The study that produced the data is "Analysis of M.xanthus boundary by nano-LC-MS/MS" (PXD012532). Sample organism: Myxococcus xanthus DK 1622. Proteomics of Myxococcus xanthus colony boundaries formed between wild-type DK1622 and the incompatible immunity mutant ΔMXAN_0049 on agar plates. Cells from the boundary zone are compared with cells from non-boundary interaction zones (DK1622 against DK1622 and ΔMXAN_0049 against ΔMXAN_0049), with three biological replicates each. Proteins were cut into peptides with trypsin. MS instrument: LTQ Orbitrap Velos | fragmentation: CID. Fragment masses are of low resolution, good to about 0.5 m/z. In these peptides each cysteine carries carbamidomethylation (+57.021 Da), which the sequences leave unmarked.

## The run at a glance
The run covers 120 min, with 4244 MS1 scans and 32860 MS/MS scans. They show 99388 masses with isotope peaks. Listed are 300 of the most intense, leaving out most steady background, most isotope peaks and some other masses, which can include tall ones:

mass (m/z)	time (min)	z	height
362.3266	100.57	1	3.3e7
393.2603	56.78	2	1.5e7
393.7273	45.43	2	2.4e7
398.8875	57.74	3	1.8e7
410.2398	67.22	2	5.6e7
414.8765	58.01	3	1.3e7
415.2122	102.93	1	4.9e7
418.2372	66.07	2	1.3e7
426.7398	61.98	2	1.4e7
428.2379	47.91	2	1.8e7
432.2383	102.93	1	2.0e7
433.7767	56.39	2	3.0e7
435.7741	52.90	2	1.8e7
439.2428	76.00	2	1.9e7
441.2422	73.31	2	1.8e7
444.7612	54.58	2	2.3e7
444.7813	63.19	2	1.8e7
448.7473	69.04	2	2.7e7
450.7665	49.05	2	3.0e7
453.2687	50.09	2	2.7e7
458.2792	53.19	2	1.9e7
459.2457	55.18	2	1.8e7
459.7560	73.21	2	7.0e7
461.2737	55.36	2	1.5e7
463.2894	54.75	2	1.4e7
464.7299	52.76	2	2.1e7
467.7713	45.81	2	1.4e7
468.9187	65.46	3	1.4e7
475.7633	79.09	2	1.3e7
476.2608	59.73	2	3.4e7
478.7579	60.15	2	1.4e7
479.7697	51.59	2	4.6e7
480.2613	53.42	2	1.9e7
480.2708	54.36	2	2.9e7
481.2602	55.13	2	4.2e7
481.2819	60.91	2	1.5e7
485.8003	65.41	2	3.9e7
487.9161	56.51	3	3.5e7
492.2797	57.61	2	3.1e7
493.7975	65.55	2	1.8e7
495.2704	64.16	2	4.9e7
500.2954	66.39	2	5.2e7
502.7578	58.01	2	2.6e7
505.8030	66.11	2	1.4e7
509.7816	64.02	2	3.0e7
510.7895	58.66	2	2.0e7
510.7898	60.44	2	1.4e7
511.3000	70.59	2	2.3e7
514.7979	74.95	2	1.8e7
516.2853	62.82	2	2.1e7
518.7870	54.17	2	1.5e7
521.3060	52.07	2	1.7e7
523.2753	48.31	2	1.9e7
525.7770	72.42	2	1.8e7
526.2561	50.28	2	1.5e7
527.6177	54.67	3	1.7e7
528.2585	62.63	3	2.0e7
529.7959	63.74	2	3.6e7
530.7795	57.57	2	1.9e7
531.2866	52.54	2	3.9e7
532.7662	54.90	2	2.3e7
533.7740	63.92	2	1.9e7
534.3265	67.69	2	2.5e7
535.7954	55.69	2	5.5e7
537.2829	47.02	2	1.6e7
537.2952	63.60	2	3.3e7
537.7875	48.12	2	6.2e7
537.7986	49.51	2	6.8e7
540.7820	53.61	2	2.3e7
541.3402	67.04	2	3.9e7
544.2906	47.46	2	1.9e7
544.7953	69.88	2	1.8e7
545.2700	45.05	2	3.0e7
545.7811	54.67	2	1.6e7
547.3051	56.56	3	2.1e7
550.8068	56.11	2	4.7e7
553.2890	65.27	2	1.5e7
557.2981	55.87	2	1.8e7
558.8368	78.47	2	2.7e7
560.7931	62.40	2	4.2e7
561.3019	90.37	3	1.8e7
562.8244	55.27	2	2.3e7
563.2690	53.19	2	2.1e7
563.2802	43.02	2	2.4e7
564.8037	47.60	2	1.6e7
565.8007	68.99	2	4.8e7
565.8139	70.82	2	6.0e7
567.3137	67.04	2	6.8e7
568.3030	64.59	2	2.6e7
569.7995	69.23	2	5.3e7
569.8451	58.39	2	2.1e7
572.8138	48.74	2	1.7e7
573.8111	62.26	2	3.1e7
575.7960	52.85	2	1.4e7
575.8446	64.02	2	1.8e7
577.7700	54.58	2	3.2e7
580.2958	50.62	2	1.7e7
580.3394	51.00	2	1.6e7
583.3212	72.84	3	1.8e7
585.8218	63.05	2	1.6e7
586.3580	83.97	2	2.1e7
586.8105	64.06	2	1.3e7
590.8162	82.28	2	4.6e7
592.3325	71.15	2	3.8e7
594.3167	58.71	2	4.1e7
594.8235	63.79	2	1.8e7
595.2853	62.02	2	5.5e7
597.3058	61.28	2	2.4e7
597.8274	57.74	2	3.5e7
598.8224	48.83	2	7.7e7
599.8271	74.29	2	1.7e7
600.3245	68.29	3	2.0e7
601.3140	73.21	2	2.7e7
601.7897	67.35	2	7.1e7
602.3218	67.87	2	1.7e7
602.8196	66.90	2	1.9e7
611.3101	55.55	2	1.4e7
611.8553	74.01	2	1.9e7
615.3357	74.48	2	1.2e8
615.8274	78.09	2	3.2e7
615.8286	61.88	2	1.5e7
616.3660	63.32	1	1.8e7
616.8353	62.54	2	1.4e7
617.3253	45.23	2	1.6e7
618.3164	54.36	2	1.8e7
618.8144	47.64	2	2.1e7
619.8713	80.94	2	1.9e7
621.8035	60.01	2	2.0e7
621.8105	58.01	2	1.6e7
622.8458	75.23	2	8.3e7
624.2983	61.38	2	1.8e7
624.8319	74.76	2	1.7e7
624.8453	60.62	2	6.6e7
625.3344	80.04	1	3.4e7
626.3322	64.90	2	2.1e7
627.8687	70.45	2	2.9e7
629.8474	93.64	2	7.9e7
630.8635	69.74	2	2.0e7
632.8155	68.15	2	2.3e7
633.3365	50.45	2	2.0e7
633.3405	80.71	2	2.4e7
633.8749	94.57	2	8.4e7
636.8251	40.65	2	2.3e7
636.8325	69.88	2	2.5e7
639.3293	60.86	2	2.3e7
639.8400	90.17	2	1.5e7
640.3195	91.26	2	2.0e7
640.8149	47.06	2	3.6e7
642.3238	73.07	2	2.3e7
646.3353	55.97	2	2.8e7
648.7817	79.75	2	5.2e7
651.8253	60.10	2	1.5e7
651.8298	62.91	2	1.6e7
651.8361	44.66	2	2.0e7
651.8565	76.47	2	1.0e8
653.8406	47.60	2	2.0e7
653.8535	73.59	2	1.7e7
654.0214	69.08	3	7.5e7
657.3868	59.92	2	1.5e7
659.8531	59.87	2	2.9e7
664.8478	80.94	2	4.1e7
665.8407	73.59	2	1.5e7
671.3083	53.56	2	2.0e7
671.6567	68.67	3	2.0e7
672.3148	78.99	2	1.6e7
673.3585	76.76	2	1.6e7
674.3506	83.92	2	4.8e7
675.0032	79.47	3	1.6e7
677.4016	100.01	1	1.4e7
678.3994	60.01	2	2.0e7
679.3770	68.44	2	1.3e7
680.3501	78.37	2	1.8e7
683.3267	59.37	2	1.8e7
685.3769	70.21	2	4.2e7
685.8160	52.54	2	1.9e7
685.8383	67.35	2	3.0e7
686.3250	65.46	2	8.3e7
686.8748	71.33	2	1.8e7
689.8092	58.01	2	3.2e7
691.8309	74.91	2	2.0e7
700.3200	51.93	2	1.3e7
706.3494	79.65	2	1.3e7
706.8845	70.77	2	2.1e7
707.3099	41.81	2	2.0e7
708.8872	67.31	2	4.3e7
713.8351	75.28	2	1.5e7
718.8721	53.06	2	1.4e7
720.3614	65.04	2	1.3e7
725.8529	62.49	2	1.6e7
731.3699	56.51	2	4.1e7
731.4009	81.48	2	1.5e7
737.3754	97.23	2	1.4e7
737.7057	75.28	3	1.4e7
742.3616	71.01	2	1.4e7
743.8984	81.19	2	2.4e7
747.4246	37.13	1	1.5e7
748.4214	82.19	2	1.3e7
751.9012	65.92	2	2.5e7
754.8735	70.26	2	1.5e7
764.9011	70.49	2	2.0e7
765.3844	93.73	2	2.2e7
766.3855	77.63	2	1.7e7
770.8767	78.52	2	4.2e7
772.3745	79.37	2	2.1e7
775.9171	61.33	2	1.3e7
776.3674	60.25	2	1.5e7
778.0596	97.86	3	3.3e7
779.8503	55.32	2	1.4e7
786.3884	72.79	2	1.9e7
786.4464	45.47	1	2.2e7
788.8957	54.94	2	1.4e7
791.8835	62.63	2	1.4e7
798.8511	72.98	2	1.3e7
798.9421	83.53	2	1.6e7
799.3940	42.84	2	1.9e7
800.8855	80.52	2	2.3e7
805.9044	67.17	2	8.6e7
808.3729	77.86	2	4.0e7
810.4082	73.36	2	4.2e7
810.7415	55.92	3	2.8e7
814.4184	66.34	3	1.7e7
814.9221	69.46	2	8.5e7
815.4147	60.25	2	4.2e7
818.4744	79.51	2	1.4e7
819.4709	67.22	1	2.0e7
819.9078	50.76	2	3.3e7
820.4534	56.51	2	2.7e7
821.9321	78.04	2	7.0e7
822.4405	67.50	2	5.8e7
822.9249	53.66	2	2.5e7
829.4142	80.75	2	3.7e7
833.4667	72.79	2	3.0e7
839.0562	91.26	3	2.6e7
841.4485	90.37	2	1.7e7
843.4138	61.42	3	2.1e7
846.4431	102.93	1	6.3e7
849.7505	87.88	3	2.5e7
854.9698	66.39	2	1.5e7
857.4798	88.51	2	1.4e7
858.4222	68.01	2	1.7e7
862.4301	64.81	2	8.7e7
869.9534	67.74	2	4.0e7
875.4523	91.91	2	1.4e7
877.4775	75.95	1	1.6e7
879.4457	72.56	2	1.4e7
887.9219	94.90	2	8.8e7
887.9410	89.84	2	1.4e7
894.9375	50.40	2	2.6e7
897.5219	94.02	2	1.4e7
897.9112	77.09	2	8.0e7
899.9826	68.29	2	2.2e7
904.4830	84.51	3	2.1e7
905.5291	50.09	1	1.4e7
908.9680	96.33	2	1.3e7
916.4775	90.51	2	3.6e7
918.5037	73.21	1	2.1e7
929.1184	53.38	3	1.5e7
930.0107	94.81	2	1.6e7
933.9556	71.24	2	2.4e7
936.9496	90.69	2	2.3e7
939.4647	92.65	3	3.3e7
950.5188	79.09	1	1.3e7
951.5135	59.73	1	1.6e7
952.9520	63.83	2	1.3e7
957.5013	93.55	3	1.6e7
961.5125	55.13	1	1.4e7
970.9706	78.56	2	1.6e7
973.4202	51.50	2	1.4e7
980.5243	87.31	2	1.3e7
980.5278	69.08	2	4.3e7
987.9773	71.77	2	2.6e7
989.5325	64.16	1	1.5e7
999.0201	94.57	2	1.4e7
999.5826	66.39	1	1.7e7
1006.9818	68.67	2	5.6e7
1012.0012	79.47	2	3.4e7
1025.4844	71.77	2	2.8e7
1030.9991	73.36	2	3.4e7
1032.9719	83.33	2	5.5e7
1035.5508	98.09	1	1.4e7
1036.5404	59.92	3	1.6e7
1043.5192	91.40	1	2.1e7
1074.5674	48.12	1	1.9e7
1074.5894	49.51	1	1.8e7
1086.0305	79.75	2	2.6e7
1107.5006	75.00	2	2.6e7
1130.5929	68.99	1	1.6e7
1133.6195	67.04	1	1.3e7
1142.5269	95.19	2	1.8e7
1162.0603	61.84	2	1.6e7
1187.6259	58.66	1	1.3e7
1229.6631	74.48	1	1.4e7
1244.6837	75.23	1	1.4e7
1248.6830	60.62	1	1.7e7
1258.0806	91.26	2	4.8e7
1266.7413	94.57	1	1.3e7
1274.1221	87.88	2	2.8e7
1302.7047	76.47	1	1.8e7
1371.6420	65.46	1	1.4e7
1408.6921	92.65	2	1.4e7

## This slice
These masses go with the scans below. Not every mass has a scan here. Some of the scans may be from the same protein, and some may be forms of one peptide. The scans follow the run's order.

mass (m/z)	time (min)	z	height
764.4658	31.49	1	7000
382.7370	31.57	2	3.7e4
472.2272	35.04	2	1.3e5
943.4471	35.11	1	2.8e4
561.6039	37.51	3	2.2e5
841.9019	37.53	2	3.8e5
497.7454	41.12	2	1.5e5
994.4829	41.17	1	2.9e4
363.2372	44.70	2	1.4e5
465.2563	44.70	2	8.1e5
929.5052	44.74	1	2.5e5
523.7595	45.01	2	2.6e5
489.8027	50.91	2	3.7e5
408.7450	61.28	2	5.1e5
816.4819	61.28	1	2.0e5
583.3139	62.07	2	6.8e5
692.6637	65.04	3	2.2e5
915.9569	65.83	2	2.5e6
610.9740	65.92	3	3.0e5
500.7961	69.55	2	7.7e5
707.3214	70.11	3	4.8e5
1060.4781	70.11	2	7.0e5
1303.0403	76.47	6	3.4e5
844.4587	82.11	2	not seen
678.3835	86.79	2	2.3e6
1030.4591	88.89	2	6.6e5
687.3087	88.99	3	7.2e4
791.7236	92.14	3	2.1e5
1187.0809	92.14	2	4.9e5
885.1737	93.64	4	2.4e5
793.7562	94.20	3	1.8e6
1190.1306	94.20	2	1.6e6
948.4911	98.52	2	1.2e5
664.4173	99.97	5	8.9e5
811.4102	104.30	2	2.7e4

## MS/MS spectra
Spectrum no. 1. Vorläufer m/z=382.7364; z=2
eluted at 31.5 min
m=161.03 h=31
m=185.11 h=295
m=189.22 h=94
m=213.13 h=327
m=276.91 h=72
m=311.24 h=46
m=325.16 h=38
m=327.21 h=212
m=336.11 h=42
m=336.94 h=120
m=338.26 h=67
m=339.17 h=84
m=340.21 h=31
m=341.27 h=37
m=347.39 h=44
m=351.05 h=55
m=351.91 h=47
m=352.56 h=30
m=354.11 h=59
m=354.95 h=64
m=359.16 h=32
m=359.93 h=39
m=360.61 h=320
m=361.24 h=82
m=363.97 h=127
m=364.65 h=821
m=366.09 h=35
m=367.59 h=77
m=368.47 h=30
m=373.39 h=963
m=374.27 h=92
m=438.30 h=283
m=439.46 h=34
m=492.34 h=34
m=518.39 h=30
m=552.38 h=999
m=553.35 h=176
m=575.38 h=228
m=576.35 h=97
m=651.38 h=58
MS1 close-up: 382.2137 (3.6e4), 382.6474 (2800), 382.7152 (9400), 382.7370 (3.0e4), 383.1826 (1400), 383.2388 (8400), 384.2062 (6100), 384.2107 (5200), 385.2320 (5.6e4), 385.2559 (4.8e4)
What it could be: {"LVNPPPK": 0.95}
From: Lipoprotein (MXAN_6660, Q1CXU6)
Interpreted peaks:
mz,ion
341.27,y3
438.30,y4
552.38,y5
651.38,y6
213.13,b2
327.21,b3
185.11,a2
373.39,prec-18^2
439.46,y4 iso1
553.35,y5 iso1

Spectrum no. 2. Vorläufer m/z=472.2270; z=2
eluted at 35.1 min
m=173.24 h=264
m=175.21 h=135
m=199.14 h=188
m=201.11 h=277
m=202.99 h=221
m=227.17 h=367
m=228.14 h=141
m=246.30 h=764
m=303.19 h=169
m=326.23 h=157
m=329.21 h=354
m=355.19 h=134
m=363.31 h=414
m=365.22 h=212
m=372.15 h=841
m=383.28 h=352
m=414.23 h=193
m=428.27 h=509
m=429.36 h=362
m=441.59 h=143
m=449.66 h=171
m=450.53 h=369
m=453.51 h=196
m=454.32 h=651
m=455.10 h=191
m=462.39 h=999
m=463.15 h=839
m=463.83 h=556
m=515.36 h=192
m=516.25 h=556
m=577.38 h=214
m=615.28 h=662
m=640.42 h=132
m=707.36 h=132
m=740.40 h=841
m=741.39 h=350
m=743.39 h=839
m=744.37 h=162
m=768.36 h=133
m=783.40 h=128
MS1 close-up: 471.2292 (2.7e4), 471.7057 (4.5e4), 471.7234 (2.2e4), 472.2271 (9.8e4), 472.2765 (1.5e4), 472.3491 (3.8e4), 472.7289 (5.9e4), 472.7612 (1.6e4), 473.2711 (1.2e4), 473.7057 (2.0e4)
What it could be: {"SIQVSGHTD": 0.99}
From: Chemotaxis MotB protein (MXAN_7037, Q1CWS3)
Interpreted peaks:
mz,ion
372.15,y3
516.25,y5
615.28,y6
743.39,y7
201.11,b2
329.21,b3
428.27,b4
515.36,b5
173.24,a2
355.19,y3-17 or b7^2
744.37,y7 iso1

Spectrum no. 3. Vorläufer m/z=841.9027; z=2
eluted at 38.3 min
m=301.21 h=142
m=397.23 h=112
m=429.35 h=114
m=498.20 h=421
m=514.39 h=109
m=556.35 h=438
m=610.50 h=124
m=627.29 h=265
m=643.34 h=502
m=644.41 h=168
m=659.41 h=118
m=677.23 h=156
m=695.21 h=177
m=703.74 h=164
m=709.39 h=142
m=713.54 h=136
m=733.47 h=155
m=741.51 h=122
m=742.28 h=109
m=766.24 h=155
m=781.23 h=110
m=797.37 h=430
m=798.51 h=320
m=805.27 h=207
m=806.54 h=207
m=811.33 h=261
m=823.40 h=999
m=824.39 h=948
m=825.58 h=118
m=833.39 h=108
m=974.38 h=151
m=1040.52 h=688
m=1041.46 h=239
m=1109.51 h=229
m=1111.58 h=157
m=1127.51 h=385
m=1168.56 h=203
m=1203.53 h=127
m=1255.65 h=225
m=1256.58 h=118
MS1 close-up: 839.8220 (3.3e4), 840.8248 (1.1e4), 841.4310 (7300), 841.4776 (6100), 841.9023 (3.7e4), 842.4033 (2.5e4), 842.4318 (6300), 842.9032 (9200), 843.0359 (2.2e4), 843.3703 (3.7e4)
What it could be: {"SIQVSGHTDDSPPSQK": 0.98}
From: Chemotaxis MotB protein (MXAN_7037, Q1CWS3)
Interpreted peaks:
mz,ion
556.35,y5
643.34,y6
974.38,y9
1111.58,y10
1168.56,y11
1255.65,y12
709.39,b7
1040.52,b10
1127.51,b11
498.20,b5-17
1109.51,b11-18
301.21,a3
644.41,y6 iso1
1041.46,b10 iso1
1256.58,y12 iso1

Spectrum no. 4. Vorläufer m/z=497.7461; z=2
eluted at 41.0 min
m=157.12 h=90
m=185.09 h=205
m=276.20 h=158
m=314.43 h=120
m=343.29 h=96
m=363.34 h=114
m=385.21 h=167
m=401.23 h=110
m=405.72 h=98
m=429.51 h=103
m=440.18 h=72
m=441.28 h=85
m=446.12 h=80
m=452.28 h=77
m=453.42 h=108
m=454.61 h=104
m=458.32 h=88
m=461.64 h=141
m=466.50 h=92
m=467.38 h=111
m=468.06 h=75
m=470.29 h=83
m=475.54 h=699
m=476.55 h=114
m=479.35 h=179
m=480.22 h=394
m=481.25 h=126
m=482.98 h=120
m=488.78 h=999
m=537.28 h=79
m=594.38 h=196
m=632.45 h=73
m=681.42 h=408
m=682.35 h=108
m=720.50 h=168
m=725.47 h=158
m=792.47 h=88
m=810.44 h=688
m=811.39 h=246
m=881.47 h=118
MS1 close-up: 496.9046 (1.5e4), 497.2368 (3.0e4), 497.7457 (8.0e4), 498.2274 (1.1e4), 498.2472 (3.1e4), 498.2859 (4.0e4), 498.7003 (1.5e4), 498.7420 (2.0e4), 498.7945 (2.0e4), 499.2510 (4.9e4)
What it could be: {"LAESGGDFAK": 0.99}
From: Elongation factor Ts (tsf, Q1D1I0)
Interpreted peaks:
mz,ion
480.22,y4
537.28,y5
594.38,y6
681.42,y7
810.44,y8
405.72,y8^2
881.47,y9
185.09,b2
401.23,b4
458.32,b5
440.18,b5-18
157.12,a2
441.28,y9^2 or b5-17
488.78,prec-18^2
481.25,y4 iso1
682.35,y7 iso1
811.39,y8 iso1

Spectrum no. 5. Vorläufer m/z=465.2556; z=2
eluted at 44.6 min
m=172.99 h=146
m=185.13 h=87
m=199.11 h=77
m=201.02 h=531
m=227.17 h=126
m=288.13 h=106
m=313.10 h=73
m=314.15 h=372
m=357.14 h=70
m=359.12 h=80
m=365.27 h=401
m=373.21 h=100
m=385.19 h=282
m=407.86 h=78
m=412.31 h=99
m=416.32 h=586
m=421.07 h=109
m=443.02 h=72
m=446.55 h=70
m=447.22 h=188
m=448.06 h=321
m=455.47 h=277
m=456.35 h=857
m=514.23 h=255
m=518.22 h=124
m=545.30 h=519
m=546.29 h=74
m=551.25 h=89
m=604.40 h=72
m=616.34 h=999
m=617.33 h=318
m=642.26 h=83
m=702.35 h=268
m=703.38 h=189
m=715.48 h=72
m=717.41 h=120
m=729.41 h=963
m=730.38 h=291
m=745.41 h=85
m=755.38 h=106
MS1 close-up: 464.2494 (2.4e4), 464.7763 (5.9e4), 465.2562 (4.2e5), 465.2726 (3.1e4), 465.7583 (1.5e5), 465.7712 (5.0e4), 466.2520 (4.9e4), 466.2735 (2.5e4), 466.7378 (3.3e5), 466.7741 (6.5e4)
What it could be: {"AEIAEGAIR": 0.99}
From: Chemotaxis MotB protein (MXAN_7037, Q1CWS3)
Interpreted peaks:
mz,ion
288.13,y2
359.12,y3
416.32,y4
545.30,y5
616.34,y6
729.41,y7
365.27,y7^2
201.02,b2
314.15,b3
385.19,b4
514.23,b5
642.26,b7
755.38,b8
172.99,a2
357.14,a4
456.35,prec-18^2
546.29,y5 iso1
617.33,y6 iso1
730.38,y7 iso1

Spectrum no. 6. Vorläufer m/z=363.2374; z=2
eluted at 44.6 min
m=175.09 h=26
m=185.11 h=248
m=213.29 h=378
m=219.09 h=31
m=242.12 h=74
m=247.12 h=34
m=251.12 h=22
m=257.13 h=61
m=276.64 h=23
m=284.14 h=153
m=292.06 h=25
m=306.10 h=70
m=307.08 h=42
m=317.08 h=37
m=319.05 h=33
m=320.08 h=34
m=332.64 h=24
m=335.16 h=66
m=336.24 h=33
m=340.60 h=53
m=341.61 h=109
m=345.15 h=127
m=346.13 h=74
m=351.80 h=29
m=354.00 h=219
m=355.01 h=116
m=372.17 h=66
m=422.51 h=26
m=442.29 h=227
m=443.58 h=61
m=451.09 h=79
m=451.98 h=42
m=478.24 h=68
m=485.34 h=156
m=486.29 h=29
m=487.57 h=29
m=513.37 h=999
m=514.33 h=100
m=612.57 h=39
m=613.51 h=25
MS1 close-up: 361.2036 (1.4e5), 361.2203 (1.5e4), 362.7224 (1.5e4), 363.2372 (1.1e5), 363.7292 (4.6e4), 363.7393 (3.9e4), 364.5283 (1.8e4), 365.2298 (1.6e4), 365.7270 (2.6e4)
What it could be: {"IVAPIGR": 0.75}
From: Type II/IV secretion system protein (MXAN_3107, Q1D7R3), if the peptide is right
Interpreted peaks:
mz,ion
175.09,y1
345.15,y3
442.29,y4
513.37,y5
213.29,b2
284.14,b3
185.11,a2
514.33,y5 iso1

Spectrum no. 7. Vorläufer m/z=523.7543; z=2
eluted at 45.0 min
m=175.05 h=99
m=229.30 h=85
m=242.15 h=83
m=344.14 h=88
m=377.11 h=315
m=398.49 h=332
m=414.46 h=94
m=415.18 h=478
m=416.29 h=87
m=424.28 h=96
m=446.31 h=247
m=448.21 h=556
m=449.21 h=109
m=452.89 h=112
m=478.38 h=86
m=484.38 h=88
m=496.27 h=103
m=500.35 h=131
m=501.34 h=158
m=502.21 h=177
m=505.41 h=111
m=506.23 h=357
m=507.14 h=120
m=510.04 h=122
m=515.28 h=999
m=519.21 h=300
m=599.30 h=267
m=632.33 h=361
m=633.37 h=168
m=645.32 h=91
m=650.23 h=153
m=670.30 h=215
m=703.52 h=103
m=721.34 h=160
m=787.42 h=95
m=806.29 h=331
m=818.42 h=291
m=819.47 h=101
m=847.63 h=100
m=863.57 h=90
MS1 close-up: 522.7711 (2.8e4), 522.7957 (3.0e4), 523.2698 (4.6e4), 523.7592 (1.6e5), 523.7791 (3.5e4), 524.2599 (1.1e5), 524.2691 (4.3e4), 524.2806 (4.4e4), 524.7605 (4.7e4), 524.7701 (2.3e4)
What it could be: {"LDDALAASDR": 0.90}
From: Tetratricopeptide repeat protein (MXAN_6891, Q1CX67)
Interpreted peaks:
mz,ion
175.05,y1
377.11,y3
448.21,y4
519.21,y5
632.33,y6
818.42,y8
344.14,b3
415.18,b4
599.30,b6
670.30,b7
502.21,y5-17
416.29,b4 iso1
449.21,y4 iso1
633.37,y6 iso1
819.47,y8 iso1

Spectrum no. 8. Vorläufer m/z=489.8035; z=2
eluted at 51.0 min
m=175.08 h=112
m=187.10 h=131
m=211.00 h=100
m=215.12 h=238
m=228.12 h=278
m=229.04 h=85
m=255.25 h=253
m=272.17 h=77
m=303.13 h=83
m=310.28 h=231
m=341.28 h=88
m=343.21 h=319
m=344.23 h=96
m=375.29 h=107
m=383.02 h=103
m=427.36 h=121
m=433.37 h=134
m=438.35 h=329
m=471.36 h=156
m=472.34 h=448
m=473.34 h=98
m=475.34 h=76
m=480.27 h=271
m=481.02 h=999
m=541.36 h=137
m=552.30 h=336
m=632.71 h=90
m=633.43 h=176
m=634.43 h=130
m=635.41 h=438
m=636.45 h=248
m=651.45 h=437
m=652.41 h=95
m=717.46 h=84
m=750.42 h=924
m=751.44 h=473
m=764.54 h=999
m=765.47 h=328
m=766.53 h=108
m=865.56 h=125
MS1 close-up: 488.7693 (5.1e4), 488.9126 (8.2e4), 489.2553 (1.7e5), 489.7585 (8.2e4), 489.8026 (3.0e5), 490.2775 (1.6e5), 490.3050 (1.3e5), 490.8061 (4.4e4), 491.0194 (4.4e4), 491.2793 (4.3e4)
Relative to scan 1, the neutral mass is about 214.13 Da heavier. Recurring here: that scan's y3, y4, y5 and y6. Moved by the same mass: scan 1's b2 to 427.36 (b4 here), b3 to 541.36 (b5 here).
What it could be: {"LTLVNPPPK": 0.99}
From: Lipoprotein (MXAN_6660, Q1CXU6)
Interpreted peaks:
mz,ion
341.28,y3
438.35,y4
552.30,y5
651.45,y6
764.54,y7
383.02,y7^2
865.56,y8
433.37,y8^2
215.12,b2
427.36,b4
541.36,b5
633.43,y6-18
310.28,b3-18
717.46,b7-18
187.10,a2
481.02,prec-18^2
652.41,y6 iso1
765.47,y7 iso1

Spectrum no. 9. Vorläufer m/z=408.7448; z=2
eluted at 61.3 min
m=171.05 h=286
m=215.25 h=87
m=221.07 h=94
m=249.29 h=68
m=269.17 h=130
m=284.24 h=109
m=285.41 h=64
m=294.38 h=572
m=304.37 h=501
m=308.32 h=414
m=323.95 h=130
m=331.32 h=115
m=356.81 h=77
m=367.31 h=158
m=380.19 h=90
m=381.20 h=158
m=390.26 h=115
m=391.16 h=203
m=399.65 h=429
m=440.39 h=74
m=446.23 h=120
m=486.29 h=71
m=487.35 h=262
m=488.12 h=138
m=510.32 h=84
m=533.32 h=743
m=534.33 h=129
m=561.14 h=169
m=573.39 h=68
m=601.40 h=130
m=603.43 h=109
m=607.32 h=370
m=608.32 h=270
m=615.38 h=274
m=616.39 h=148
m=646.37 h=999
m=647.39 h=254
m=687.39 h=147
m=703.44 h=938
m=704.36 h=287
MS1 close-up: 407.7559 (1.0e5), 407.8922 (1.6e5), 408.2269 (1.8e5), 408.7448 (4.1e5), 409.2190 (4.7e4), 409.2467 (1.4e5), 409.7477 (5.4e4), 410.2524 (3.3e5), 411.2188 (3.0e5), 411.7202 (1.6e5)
What it could be: {"LGLSDALK": 0.99}
From: Pesticin C-terminal domain-containing protein (MXAN_5156, Q1D214)
Interpreted peaks:
mz,ion
331.32,y3
446.23,y4
533.32,y5
646.37,y6
323.95,y6^2
703.44,y7
171.05,b2
284.24,b3
486.29,b5
399.65,prec-18^2
534.33,y5 iso1
647.39,y6 iso1
704.36,y7 iso1

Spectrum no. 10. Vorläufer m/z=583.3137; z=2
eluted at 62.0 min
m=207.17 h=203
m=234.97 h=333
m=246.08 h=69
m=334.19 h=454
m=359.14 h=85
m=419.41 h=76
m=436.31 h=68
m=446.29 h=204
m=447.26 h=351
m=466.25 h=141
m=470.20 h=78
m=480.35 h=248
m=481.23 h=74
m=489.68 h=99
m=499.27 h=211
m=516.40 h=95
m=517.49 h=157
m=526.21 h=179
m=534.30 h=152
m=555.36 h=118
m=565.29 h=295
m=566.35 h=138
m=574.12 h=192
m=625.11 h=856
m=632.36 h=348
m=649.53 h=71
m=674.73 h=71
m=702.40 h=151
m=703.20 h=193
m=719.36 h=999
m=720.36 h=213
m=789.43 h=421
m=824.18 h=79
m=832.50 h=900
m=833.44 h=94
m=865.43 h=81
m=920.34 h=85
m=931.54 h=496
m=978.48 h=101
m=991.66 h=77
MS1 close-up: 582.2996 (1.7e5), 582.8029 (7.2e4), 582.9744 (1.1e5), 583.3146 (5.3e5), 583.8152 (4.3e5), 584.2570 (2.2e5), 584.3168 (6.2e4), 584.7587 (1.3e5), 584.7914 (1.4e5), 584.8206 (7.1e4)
What it could be: {"AYVLSDASLAR": 0.99}
From: Tetratricopeptide repeat protein (MXAN_6891, Q1CX67)
Interpreted peaks:
mz,ion
246.08,y2
359.14,y3
446.29,y4
517.49,y5
632.36,y6
719.36,y7
832.50,y8
931.54,y9
466.25,y9^2
234.97,b2
334.19,b3
447.26,b4
534.30,b5
649.53,b6
920.34,b9
991.66,b10
499.27,y5-18
789.43,b8-18
207.17,a2
419.41,a4
702.40,b7-18 or y7-17
574.12,prec-18^2
833.44,y8 iso1

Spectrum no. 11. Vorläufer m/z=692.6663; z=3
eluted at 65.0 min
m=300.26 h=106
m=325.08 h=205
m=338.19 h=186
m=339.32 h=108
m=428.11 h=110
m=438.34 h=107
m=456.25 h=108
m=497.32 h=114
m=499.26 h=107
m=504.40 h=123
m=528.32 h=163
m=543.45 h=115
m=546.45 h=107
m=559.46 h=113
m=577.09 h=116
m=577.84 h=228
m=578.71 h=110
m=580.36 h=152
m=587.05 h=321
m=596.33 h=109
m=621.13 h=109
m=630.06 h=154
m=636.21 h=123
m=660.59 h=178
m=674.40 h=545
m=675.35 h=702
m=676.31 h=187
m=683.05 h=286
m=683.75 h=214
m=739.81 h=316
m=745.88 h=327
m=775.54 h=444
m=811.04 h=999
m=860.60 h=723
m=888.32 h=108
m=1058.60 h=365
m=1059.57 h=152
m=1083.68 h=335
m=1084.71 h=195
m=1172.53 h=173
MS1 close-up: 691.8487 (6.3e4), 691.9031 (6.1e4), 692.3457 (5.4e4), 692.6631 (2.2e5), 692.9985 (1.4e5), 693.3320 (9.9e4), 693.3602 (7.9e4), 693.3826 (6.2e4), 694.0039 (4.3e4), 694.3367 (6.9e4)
What it could be: {"LGSVVAAFDNEPTHANDYR": 0.90}
From: Haloacid dehalogenase (BHS09_12830, A0AAE6FZE3)
Interpreted peaks:
mz,ion
338.19,y2
739.81,y12^2
811.04,y14^2
636.21,y17^3
456.25,b5
438.34,b5-18
775.54,y6 or y13^2
860.60,b9 or y15^2

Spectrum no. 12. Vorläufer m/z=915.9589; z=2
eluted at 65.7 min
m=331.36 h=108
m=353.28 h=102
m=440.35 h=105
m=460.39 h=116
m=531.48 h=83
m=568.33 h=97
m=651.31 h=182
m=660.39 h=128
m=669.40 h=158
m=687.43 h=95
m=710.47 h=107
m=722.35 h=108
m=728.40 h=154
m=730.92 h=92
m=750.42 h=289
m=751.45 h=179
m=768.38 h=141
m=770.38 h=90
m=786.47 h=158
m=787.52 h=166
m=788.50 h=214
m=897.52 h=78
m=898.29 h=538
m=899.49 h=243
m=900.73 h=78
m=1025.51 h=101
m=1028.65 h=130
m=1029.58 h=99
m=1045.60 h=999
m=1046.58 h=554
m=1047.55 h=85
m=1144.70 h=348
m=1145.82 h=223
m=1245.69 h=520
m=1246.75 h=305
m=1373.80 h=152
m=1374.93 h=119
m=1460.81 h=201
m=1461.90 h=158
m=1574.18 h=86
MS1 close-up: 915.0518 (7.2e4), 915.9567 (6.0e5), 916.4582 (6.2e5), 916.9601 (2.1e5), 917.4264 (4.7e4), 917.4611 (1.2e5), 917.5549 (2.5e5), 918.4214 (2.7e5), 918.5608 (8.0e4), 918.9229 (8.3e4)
What it could be: {"EQLSQTVQEQEAELAK": 0.99}
From: Chemotaxis MotB protein (MXAN_7037, Q1CWS3)
Interpreted peaks:
mz,ion
331.36,y3
460.39,y4
531.48,y5
660.39,y6
788.50,y7
1045.60,y9
1144.70,y10
1245.69,y11
1373.80,y12
1460.81,y13
730.92,y13^2
787.52,y14^2
687.43,b6
786.47,b7
1028.65,y9-17
353.28,b3-18
440.35,b4-18
568.33,b5-18
669.40,b6-18
768.38,b7-18
897.52,b8-17
1025.51,b9-18
1029.58,y9-17 iso1
1046.58,y9 iso1
1145.82,y10 iso1
1246.75,y11 iso1
1374.93,y12 iso1
1461.90,y13 iso1

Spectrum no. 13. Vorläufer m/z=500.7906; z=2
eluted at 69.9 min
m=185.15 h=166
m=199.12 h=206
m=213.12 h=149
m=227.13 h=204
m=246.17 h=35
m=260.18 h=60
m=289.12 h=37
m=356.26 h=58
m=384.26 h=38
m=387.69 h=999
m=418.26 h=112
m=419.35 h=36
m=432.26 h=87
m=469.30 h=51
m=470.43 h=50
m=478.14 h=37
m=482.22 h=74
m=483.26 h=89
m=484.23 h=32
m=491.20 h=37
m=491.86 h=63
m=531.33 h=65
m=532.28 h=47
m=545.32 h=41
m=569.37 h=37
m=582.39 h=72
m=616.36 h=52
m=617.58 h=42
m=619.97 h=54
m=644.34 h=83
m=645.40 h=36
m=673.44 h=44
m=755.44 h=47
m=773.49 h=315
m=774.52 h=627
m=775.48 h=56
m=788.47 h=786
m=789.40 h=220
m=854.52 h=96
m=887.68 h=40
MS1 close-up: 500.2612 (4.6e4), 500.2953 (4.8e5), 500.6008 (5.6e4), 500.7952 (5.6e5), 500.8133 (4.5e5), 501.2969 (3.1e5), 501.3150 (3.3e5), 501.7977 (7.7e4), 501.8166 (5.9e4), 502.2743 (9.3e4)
What it could be: {"LVDQLWVK": 0.99}
From: Elongation factor Ts (tsf, Q1D1I0)
Interpreted peaks:
mz,ion
246.17,y2
432.26,y3
545.32,y4
673.44,y5
788.47,y6
887.68,y7
213.12,b2
569.37,b5
755.44,b6
854.52,b7
185.15,a2
491.86,prec-18^2
789.40,y6 iso1

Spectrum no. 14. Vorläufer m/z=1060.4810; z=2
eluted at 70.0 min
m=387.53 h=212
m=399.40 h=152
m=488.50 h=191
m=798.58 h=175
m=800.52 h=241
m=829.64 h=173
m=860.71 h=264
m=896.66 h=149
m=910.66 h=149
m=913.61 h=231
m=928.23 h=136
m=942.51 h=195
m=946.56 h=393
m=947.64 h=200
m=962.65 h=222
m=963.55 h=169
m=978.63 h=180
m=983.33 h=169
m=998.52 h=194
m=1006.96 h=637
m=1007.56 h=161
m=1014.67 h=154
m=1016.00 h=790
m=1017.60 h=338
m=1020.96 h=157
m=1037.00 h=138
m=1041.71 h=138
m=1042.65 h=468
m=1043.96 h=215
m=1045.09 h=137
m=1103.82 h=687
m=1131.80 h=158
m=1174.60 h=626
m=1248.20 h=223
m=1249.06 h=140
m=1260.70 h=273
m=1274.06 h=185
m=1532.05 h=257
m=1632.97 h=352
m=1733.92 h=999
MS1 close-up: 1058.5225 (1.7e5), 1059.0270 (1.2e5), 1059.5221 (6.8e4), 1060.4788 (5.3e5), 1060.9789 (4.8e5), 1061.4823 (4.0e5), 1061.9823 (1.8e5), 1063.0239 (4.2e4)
What it could be: {"EASSTIEEVANEGGEETPTVA": 0.90}
From: Lipoprotein (MXAN_6660, Q1CXU6)
Interpreted peaks:
mz,ion
387.53,y4
488.50,y5
860.71,y9
1103.82,y11
1174.60,y12
1274.06,y13
1532.05,y15
946.56,b9
1017.60,b10
1131.80,b11
1260.70,b12
1632.97,b16
1733.92,b17
829.64,b8-18
947.64,b9 iso1

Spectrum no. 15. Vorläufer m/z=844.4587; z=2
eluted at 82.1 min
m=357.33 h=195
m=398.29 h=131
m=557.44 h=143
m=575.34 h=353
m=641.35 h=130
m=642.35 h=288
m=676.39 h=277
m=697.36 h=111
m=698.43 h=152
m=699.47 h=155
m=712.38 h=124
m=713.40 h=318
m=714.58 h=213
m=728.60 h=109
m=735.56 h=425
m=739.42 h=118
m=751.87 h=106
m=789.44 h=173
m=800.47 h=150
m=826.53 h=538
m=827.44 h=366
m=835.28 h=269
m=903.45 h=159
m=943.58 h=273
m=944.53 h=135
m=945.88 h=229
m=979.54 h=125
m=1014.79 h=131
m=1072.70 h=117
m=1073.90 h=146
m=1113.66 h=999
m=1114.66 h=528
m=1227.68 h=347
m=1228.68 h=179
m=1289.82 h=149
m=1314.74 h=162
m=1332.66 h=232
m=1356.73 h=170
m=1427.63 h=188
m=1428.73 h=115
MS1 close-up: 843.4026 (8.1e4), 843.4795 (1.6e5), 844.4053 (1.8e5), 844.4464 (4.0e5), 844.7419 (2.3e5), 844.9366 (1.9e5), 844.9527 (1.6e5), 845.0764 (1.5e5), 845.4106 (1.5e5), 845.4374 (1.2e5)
What it could be: {"FLAENPLNLTAEEVK": 0.90}
From: Pesticin C-terminal domain-containing protein (MXAN_5156, Q1D214)
Interpreted peaks:
mz,ion
676.39,y6
789.44,y7
903.45,y8
1113.66,y10
1227.68,y11
1356.73,y12
1427.63,y13
357.33,y3-18
575.34,y5 or b5
835.28,prec-18^2
1114.66,y10 iso1
1228.68,y11 iso1
1428.73,y13 iso1

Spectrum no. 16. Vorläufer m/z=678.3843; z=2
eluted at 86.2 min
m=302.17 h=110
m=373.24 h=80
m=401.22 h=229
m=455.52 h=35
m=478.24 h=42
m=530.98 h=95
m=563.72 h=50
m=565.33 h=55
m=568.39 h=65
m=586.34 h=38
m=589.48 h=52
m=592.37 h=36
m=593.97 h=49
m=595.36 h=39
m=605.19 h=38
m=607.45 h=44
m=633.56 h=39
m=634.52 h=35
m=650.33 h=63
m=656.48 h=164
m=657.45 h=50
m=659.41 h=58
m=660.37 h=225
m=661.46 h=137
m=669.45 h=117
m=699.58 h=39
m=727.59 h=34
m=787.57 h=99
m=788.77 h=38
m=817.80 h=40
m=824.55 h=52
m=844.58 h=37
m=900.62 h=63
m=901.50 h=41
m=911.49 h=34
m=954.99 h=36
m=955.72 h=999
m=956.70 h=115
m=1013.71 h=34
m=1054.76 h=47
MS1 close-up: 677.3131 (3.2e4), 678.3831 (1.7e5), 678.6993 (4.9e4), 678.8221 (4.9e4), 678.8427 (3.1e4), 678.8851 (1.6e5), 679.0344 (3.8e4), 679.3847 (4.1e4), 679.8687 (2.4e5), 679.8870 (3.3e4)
What it could be: {"IEVLLMPDLPSK isolated at M+1": 0.65}
From: Chemotaxis MotB protein (MXAN_7037, Q1CWS3), if the peptide is right
Interpreted peaks:
mz,ion
656.48,y6
787.57,y7
900.62,y8
1013.71,y9
455.52,b4
568.39,b5
699.58,b6
911.49,b8
657.45,y6 iso1
901.50,y8 iso1

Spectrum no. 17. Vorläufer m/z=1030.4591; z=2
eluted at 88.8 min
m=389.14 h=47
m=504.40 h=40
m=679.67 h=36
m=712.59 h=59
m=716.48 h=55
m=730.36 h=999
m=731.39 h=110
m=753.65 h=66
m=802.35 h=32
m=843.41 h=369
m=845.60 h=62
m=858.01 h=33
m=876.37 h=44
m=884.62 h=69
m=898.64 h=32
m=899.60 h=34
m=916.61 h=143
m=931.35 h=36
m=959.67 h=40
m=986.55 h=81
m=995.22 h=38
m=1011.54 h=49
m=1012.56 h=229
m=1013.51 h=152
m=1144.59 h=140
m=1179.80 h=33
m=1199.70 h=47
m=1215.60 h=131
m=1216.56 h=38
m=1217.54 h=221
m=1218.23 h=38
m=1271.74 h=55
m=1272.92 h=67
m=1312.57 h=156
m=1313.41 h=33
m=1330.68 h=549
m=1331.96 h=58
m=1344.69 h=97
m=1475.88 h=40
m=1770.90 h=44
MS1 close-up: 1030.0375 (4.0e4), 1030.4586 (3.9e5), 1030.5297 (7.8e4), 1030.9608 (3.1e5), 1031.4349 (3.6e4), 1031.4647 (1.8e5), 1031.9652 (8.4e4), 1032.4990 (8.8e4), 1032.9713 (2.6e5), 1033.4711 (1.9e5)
What it could be: {"DIIDQMEADGELPEDVDR": 0.99}
From: Type II/IV secretion system protein (MXAN_3107, Q1D7R3)
Interpreted peaks:
mz,ion
389.14,y3
504.40,y4
730.36,y6
843.41,y7
1144.59,y10
1215.60,y11
1344.69,y12
802.35,y14^2
716.48,b6
845.60,b7
1217.54,b11
1330.68,b12
1770.90,b16
1011.54,y9-18
1012.56,y9-17
899.60,b8-17
1199.70,b11-18
1312.57,b12-18
916.61,b8 or y16^2
731.39,y6 iso1
1216.56,y11 iso1
1313.41,b12-18 iso1

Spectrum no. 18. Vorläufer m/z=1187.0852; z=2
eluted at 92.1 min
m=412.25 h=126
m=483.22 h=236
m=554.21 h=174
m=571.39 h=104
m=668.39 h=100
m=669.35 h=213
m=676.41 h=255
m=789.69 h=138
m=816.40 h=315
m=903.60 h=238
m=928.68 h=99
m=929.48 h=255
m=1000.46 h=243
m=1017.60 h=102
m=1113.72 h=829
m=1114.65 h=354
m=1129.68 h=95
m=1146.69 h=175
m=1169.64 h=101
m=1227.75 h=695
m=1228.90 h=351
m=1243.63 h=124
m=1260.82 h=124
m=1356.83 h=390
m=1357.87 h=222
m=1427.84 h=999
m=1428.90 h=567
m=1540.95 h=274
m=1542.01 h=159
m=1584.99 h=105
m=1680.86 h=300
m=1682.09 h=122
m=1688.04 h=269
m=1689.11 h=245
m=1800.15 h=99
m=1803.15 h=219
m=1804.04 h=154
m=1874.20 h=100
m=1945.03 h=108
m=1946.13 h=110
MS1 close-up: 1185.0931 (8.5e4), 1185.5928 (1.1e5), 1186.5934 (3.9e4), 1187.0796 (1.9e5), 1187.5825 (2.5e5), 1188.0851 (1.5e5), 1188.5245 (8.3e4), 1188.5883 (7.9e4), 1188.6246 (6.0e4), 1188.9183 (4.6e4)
Against scan 15, this peptide measures about 685.25 Da heavier. The peaks in common include that scan's y6, y7, y8, y10, y11, y12 and y13.
What it could be: {"QGQDAADFLAENPLNLTAEEVK": 0.99}
From: Pesticin C-terminal domain-containing protein (MXAN_5156, Q1D214)
Interpreted peaks:
mz,ion
676.41,y6
789.69,y7
903.60,y8
1113.72,y10
1227.75,y11
1356.83,y12
1427.84,y13
1540.95,y14
1688.04,y15
1803.15,y16
1874.20,y17
1945.03,y18
571.39,b6
1017.60,b10
1146.69,b11
1584.99,b15
412.25,b4-17
483.22,b5-17
554.21,b6-17
668.39,b7-18
669.35,b7-17
816.40,b8-17
929.48,b9-17
1000.46,b10-17
1129.68,b11-17
1243.63,b12-17
1680.86,b16-17
928.68,b9-18 or y17-18^2
1114.65,y10 iso1
1228.90,y11 iso1
1357.87,y12 iso1
1428.90,y13 iso1
1542.01,y14 iso1
1689.11,y15 iso1
1804.04,y16 iso1
1946.13,y18 iso1

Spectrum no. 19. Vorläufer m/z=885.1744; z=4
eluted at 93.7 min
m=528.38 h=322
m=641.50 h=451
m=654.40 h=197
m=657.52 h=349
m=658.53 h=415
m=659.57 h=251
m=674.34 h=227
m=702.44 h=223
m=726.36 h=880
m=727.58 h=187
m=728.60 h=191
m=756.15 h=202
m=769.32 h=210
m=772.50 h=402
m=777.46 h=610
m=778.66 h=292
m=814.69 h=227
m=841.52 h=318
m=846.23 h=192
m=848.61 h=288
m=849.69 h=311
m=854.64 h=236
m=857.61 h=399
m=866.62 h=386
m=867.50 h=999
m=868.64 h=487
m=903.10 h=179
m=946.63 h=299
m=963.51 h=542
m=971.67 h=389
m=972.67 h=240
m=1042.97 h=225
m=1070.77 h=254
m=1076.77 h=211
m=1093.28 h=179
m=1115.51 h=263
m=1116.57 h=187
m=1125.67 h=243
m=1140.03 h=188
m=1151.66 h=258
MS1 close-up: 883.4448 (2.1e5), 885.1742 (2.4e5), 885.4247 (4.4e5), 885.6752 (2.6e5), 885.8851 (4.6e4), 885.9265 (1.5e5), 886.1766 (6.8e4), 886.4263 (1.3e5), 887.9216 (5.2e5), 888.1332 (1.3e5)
What it could be: {"EASSTIEEVANEGGEETPTVAFNVLDAPEGFTVK": 0.60}
From: Lipoprotein (MXAN_6660, Q1CXU6), if the peptide is right
Interpreted peaks:
mz,ion
777.46,y7
848.61,y8
963.51,y9
1076.77,y10
854.64,y16^2
903.10,y17^2
1140.03,y22^2
867.50,b17^2
946.63,b9 or y9-17
778.66,y7 iso1

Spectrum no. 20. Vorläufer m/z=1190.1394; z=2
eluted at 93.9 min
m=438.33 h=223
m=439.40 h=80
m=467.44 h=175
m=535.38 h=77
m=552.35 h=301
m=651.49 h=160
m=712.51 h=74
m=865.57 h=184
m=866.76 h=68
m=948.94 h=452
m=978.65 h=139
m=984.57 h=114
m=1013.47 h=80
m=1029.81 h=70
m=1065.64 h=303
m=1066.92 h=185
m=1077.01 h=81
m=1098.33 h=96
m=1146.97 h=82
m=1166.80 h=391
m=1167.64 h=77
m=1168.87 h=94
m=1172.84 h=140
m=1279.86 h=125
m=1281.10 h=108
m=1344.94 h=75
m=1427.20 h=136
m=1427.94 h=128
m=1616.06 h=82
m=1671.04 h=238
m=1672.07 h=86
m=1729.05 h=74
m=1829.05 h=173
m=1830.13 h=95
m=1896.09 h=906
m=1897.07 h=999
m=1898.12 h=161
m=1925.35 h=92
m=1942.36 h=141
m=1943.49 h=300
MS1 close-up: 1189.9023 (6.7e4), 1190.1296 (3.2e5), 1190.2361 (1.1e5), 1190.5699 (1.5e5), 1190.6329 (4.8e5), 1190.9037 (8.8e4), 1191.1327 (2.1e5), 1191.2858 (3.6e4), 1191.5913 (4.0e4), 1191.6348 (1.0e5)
Relative to scan 8, this peptide measures about 1400.67 Da heavier. Shared peaks include that scan's y4, y5, y6 and y8. Shifted by that mass: that scan's b2 to 1616.06 (b17 here).
What it could be: {"NAGIGAPGADEFLTSLTLVNPPPK": 0.99}
From: Lipoprotein (MXAN_6660, Q1CXU6)
Interpreted peaks:
mz,ion
438.33,y4
552.35,y5
651.49,y6
865.57,y8
978.65,y9
1065.64,y10
1166.80,y11
1279.86,y12
1671.04,y15
1896.09,y18
948.94,y18^2
1616.06,b17
1729.05,b18
535.38,y5-17
467.44,b6-17
439.40,y4 iso1
866.76,y8 iso1
1167.64,y11 iso1
1672.07,y15 iso1
1897.07,y18 iso1

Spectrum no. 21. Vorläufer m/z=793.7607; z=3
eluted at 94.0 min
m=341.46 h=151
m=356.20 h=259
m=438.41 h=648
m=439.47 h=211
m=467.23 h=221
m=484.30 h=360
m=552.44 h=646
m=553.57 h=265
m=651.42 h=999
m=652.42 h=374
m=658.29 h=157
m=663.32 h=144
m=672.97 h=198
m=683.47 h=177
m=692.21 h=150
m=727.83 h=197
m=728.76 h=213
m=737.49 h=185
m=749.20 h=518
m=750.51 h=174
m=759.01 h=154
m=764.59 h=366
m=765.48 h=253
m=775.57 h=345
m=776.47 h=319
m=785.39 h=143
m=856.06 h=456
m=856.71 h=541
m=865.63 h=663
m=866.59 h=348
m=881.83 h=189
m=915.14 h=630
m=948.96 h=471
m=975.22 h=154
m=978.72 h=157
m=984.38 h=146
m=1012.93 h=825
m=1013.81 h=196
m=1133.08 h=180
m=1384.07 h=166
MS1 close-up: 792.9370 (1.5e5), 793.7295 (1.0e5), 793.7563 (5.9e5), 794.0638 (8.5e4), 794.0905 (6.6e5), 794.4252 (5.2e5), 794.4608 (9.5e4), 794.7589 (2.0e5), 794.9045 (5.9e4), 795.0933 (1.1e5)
Same neutral mass as scan 20, at another charge and at about the same time. The peaks in common include that scan's y4, y5, y6, y8, y9 and y18^2.
What it could be: {"NAGIGAPGADEFLTSLTLVNPPPK": 0.90}
From: Lipoprotein (MXAN_6660, Q1CXU6)
Interpreted peaks:
mz,ion
341.46,y3
438.41,y4
552.44,y5
651.42,y6
764.59,y7
865.63,y8
978.72,y9
948.96,y18^2
984.38,y19^2
1012.93,y20^2
1133.08,y23^2
356.20,b4
484.30,b6
658.29,b14^2
975.22,y19-18^2
467.23,b6-17
749.20,b16-18^2
856.06,b18-18^2
439.47,y4 iso1
553.57,y5 iso1
652.42,y6 iso1
866.59,y8 iso1

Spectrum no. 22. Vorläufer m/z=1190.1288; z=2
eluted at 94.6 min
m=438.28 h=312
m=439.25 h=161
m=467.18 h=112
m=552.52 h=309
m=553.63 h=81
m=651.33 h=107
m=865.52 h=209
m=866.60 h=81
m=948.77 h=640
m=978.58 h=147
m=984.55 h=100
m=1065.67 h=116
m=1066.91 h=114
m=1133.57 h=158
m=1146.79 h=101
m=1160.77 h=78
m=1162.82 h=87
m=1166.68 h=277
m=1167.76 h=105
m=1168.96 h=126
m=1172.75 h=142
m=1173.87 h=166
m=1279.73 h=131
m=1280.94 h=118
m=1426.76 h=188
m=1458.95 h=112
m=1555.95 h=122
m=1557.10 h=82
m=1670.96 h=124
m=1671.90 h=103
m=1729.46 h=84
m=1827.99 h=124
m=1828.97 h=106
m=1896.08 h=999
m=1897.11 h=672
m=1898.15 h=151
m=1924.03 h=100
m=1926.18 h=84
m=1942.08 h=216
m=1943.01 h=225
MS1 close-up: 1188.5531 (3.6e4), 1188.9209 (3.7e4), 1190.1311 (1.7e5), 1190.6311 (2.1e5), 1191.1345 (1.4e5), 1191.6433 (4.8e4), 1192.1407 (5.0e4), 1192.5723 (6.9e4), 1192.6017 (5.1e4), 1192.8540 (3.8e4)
Same neutral mass as scan 21, in a different charge state. Shared peaks include that scan's y4, y5, y6, y8, y9 and y18^2.
What it could be: {"NAGIGAPGADEFLTSLTLVNPPPK": 0.99}
From: Lipoprotein (MXAN_6660, Q1CXU6)
Interpreted peaks:
mz,ion
438.28,y4
552.52,y5
651.33,y6
865.52,y8
978.58,y9
1065.67,y10
1166.68,y11
1279.73,y12
1426.76,y13
1555.95,y14
1670.96,y15
1896.08,y18
948.77,y18^2
1827.99,b19
1942.08,b20
467.18,b6-17
1924.03,b20-18
553.63,y5 iso1
866.60,y8 iso1
1167.76,y11 iso1
1557.10,y14 iso1
1671.90,y15 iso1
1828.97,b19 iso1
1897.11,y18 iso1
1943.01,b20 iso1

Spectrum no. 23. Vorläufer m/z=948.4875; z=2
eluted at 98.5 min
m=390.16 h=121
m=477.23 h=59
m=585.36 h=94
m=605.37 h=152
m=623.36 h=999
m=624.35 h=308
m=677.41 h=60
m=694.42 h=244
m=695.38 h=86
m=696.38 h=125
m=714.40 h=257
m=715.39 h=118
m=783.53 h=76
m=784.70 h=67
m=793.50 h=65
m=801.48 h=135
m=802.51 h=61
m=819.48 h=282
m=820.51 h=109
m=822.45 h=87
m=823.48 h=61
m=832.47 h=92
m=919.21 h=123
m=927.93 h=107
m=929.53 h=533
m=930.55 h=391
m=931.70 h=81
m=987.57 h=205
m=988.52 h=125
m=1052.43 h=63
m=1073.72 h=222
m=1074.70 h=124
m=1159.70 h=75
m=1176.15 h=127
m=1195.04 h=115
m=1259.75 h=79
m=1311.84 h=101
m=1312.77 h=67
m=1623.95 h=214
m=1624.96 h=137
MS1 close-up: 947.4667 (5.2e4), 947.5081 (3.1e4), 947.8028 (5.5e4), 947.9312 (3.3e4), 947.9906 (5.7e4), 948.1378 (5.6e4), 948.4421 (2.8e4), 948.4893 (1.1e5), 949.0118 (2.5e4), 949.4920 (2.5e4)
What it could be: {"RVTTGRIECVVM(ox)TSNR isolated at M+1": 0.30, "YPVEFWPTLYVIDPR isolated at M+1": 0.30}
More than one sequence is compatible with the scan.
Interpreted peaks under the best match:
mz,ion
477.23,y4
822.45,y7
1073.72,b9
1074.70,b9 iso1

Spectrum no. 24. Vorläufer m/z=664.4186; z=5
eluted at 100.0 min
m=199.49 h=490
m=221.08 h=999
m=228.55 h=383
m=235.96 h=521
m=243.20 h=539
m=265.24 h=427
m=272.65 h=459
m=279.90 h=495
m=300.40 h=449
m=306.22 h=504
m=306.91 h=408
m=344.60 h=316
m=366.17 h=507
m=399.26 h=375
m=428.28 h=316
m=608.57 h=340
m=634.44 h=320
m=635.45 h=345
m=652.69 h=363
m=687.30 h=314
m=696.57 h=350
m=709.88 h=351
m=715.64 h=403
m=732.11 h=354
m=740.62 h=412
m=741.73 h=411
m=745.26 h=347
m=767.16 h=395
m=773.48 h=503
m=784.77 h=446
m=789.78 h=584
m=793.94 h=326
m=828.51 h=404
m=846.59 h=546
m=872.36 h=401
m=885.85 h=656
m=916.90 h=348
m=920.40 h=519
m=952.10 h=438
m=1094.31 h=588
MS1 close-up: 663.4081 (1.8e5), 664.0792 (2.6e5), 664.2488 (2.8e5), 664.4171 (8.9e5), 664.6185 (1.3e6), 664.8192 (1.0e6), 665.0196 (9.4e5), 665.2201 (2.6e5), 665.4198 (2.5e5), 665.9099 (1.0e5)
What it could be: no peptide assigned

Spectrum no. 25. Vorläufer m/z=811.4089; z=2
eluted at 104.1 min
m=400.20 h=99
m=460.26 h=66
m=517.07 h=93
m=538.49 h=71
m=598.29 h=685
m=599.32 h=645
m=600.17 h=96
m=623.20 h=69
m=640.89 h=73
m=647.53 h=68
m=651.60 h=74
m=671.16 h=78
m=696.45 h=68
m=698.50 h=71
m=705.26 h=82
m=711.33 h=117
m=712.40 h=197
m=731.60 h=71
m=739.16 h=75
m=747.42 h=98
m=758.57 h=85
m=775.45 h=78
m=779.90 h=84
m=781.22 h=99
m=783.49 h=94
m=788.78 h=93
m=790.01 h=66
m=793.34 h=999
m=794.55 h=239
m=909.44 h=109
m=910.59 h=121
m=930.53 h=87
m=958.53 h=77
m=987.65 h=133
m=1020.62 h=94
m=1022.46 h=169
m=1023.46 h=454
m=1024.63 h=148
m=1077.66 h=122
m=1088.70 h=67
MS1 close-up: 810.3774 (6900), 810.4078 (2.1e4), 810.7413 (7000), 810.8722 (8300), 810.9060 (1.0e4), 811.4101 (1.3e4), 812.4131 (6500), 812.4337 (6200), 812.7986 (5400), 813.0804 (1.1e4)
What it could be: unidentified

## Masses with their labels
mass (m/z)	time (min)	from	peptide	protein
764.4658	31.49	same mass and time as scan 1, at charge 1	LVNPPPK	Lipoprotein (Q1CXU6)
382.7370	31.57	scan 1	LVNPPPK	Lipoprotein (Q1CXU6)
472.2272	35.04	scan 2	SIQVSGHTD	Chemotaxis MotB protein (Q1CWS3)
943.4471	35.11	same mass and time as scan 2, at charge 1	SIQVSGHTD	Chemotaxis MotB protein (Q1CWS3)
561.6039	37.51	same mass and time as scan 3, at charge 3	SIQVSGHTDDSPPSQK	Chemotaxis MotB protein (Q1CWS3)
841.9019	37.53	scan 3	SIQVSGHTDDSPPSQK	Chemotaxis MotB protein (Q1CWS3)
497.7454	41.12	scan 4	LAESGGDFAK	tsf
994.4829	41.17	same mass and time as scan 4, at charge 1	LAESGGDFAK	tsf
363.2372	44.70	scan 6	IVAPIGR (uncertain)	Type II/IV secretion system protein (Q1D7R3), if the peptide is right
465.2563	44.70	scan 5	AEIAEGAIR	Chemotaxis MotB protein (Q1CWS3)
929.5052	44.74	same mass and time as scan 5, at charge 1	AEIAEGAIR	Chemotaxis MotB protein (Q1CWS3)
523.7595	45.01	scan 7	LDDALAASDR	Tetratricopeptide repeat protein (Q1CX67)
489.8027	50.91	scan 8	LTLVNPPPK	Lipoprotein (Q1CXU6)
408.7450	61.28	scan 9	LGLSDALK	Pesticin C-terminal domain-containing protein (Q1D214)
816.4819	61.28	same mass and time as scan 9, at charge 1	LGLSDALK	Pesticin C-terminal domain-containing protein (Q1D214)
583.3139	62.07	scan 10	AYVLSDASLAR	Tetratricopeptide repeat protein (Q1CX67)
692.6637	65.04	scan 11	LGSVVAAFDNEPTHANDYR	Haloacid dehalogenase (A0AAE6FZE3)
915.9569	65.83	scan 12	EQLSQTVQEQEAELAK	Chemotaxis MotB protein (Q1CWS3)
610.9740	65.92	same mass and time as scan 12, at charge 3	EQLSQTVQEQEAELAK	Chemotaxis MotB protein (Q1CWS3)
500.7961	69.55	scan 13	LVDQLWVK	tsf
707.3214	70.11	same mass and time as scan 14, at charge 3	EASSTIEEVANEGGEETPTVA	Lipoprotein (Q1CXU6)
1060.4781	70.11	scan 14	EASSTIEEVANEGGEETPTVA	Lipoprotein (Q1CXU6)
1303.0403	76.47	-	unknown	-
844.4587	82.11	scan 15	FLAENPLNLTAEEVK	Pesticin C-terminal domain-containing protein (Q1D214)
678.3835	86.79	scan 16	IEVLLMPDLPSK isolated at M+1 (uncertain)	Chemotaxis MotB protein (Q1CWS3), if the peptide is right
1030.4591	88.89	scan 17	DIIDQMEADGELPEDVDR	Type II/IV secretion system protein (Q1D7R3)
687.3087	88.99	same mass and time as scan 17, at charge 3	DIIDQMEADGELPEDVDR	Type II/IV secretion system protein (Q1D7R3)
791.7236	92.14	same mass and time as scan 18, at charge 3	QGQDAADFLAENPLNLTAEEVK	Pesticin C-terminal domain-containing protein (Q1D214)
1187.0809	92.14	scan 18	QGQDAADFLAENPLNLTAEEVK	Pesticin C-terminal domain-containing protein (Q1D214)
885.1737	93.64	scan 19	EASSTIEEVANEGGEETPTVAFNVLDAPEGFTVK (uncertain)	Lipoprotein (Q1CXU6), if the peptide is right
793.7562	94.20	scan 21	NAGIGAPGADEFLTSLTLVNPPPK	Lipoprotein (Q1CXU6)
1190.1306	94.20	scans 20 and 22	NAGIGAPGADEFLTSLTLVNPPPK	Lipoprotein (Q1CXU6)
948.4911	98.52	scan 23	RVTTGRIECVVM(ox)TSNR isolated at M+1 (only a guess)	-
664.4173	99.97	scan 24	unknown	-
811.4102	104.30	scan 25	unknown	-

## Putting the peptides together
- Scans 1, 8, 14, 20, 21 and 22: 4 peptides of Lipoprotein (MXAN_6660, Q1CXU6). These scans cover residues 33-53 and 182-205 of its 250 residues. Scan 19 may belong here too.
- Scans 2, 3, 5 and 12: 4 peptides of Chemotaxis MotB protein (MXAN_7037, Q1CWS3). These scans cover residues 97-112, 126-134 and 181-196 of its 295 residues. Scan 16 may belong here too.
- Scans 4 and 13: 2 peptides of Elongation factor Ts (tsf, Q1D1I0). These scans cover residues 27-36 and 157-164 of its 217 residues.
- Scans 7 and 10: 2 peptides of Tetratricopeptide repeat protein (MXAN_6891, Q1CX67). These scans cover residues 73-83 and 373-382 of its 451 residues.
- Scans 9, 15 and 18: 3 peptides of Pesticin C-terminal domain-containing protein (MXAN_5156, Q1D214). These scans cover residues 136-143 and 153-174 of its 280 residues.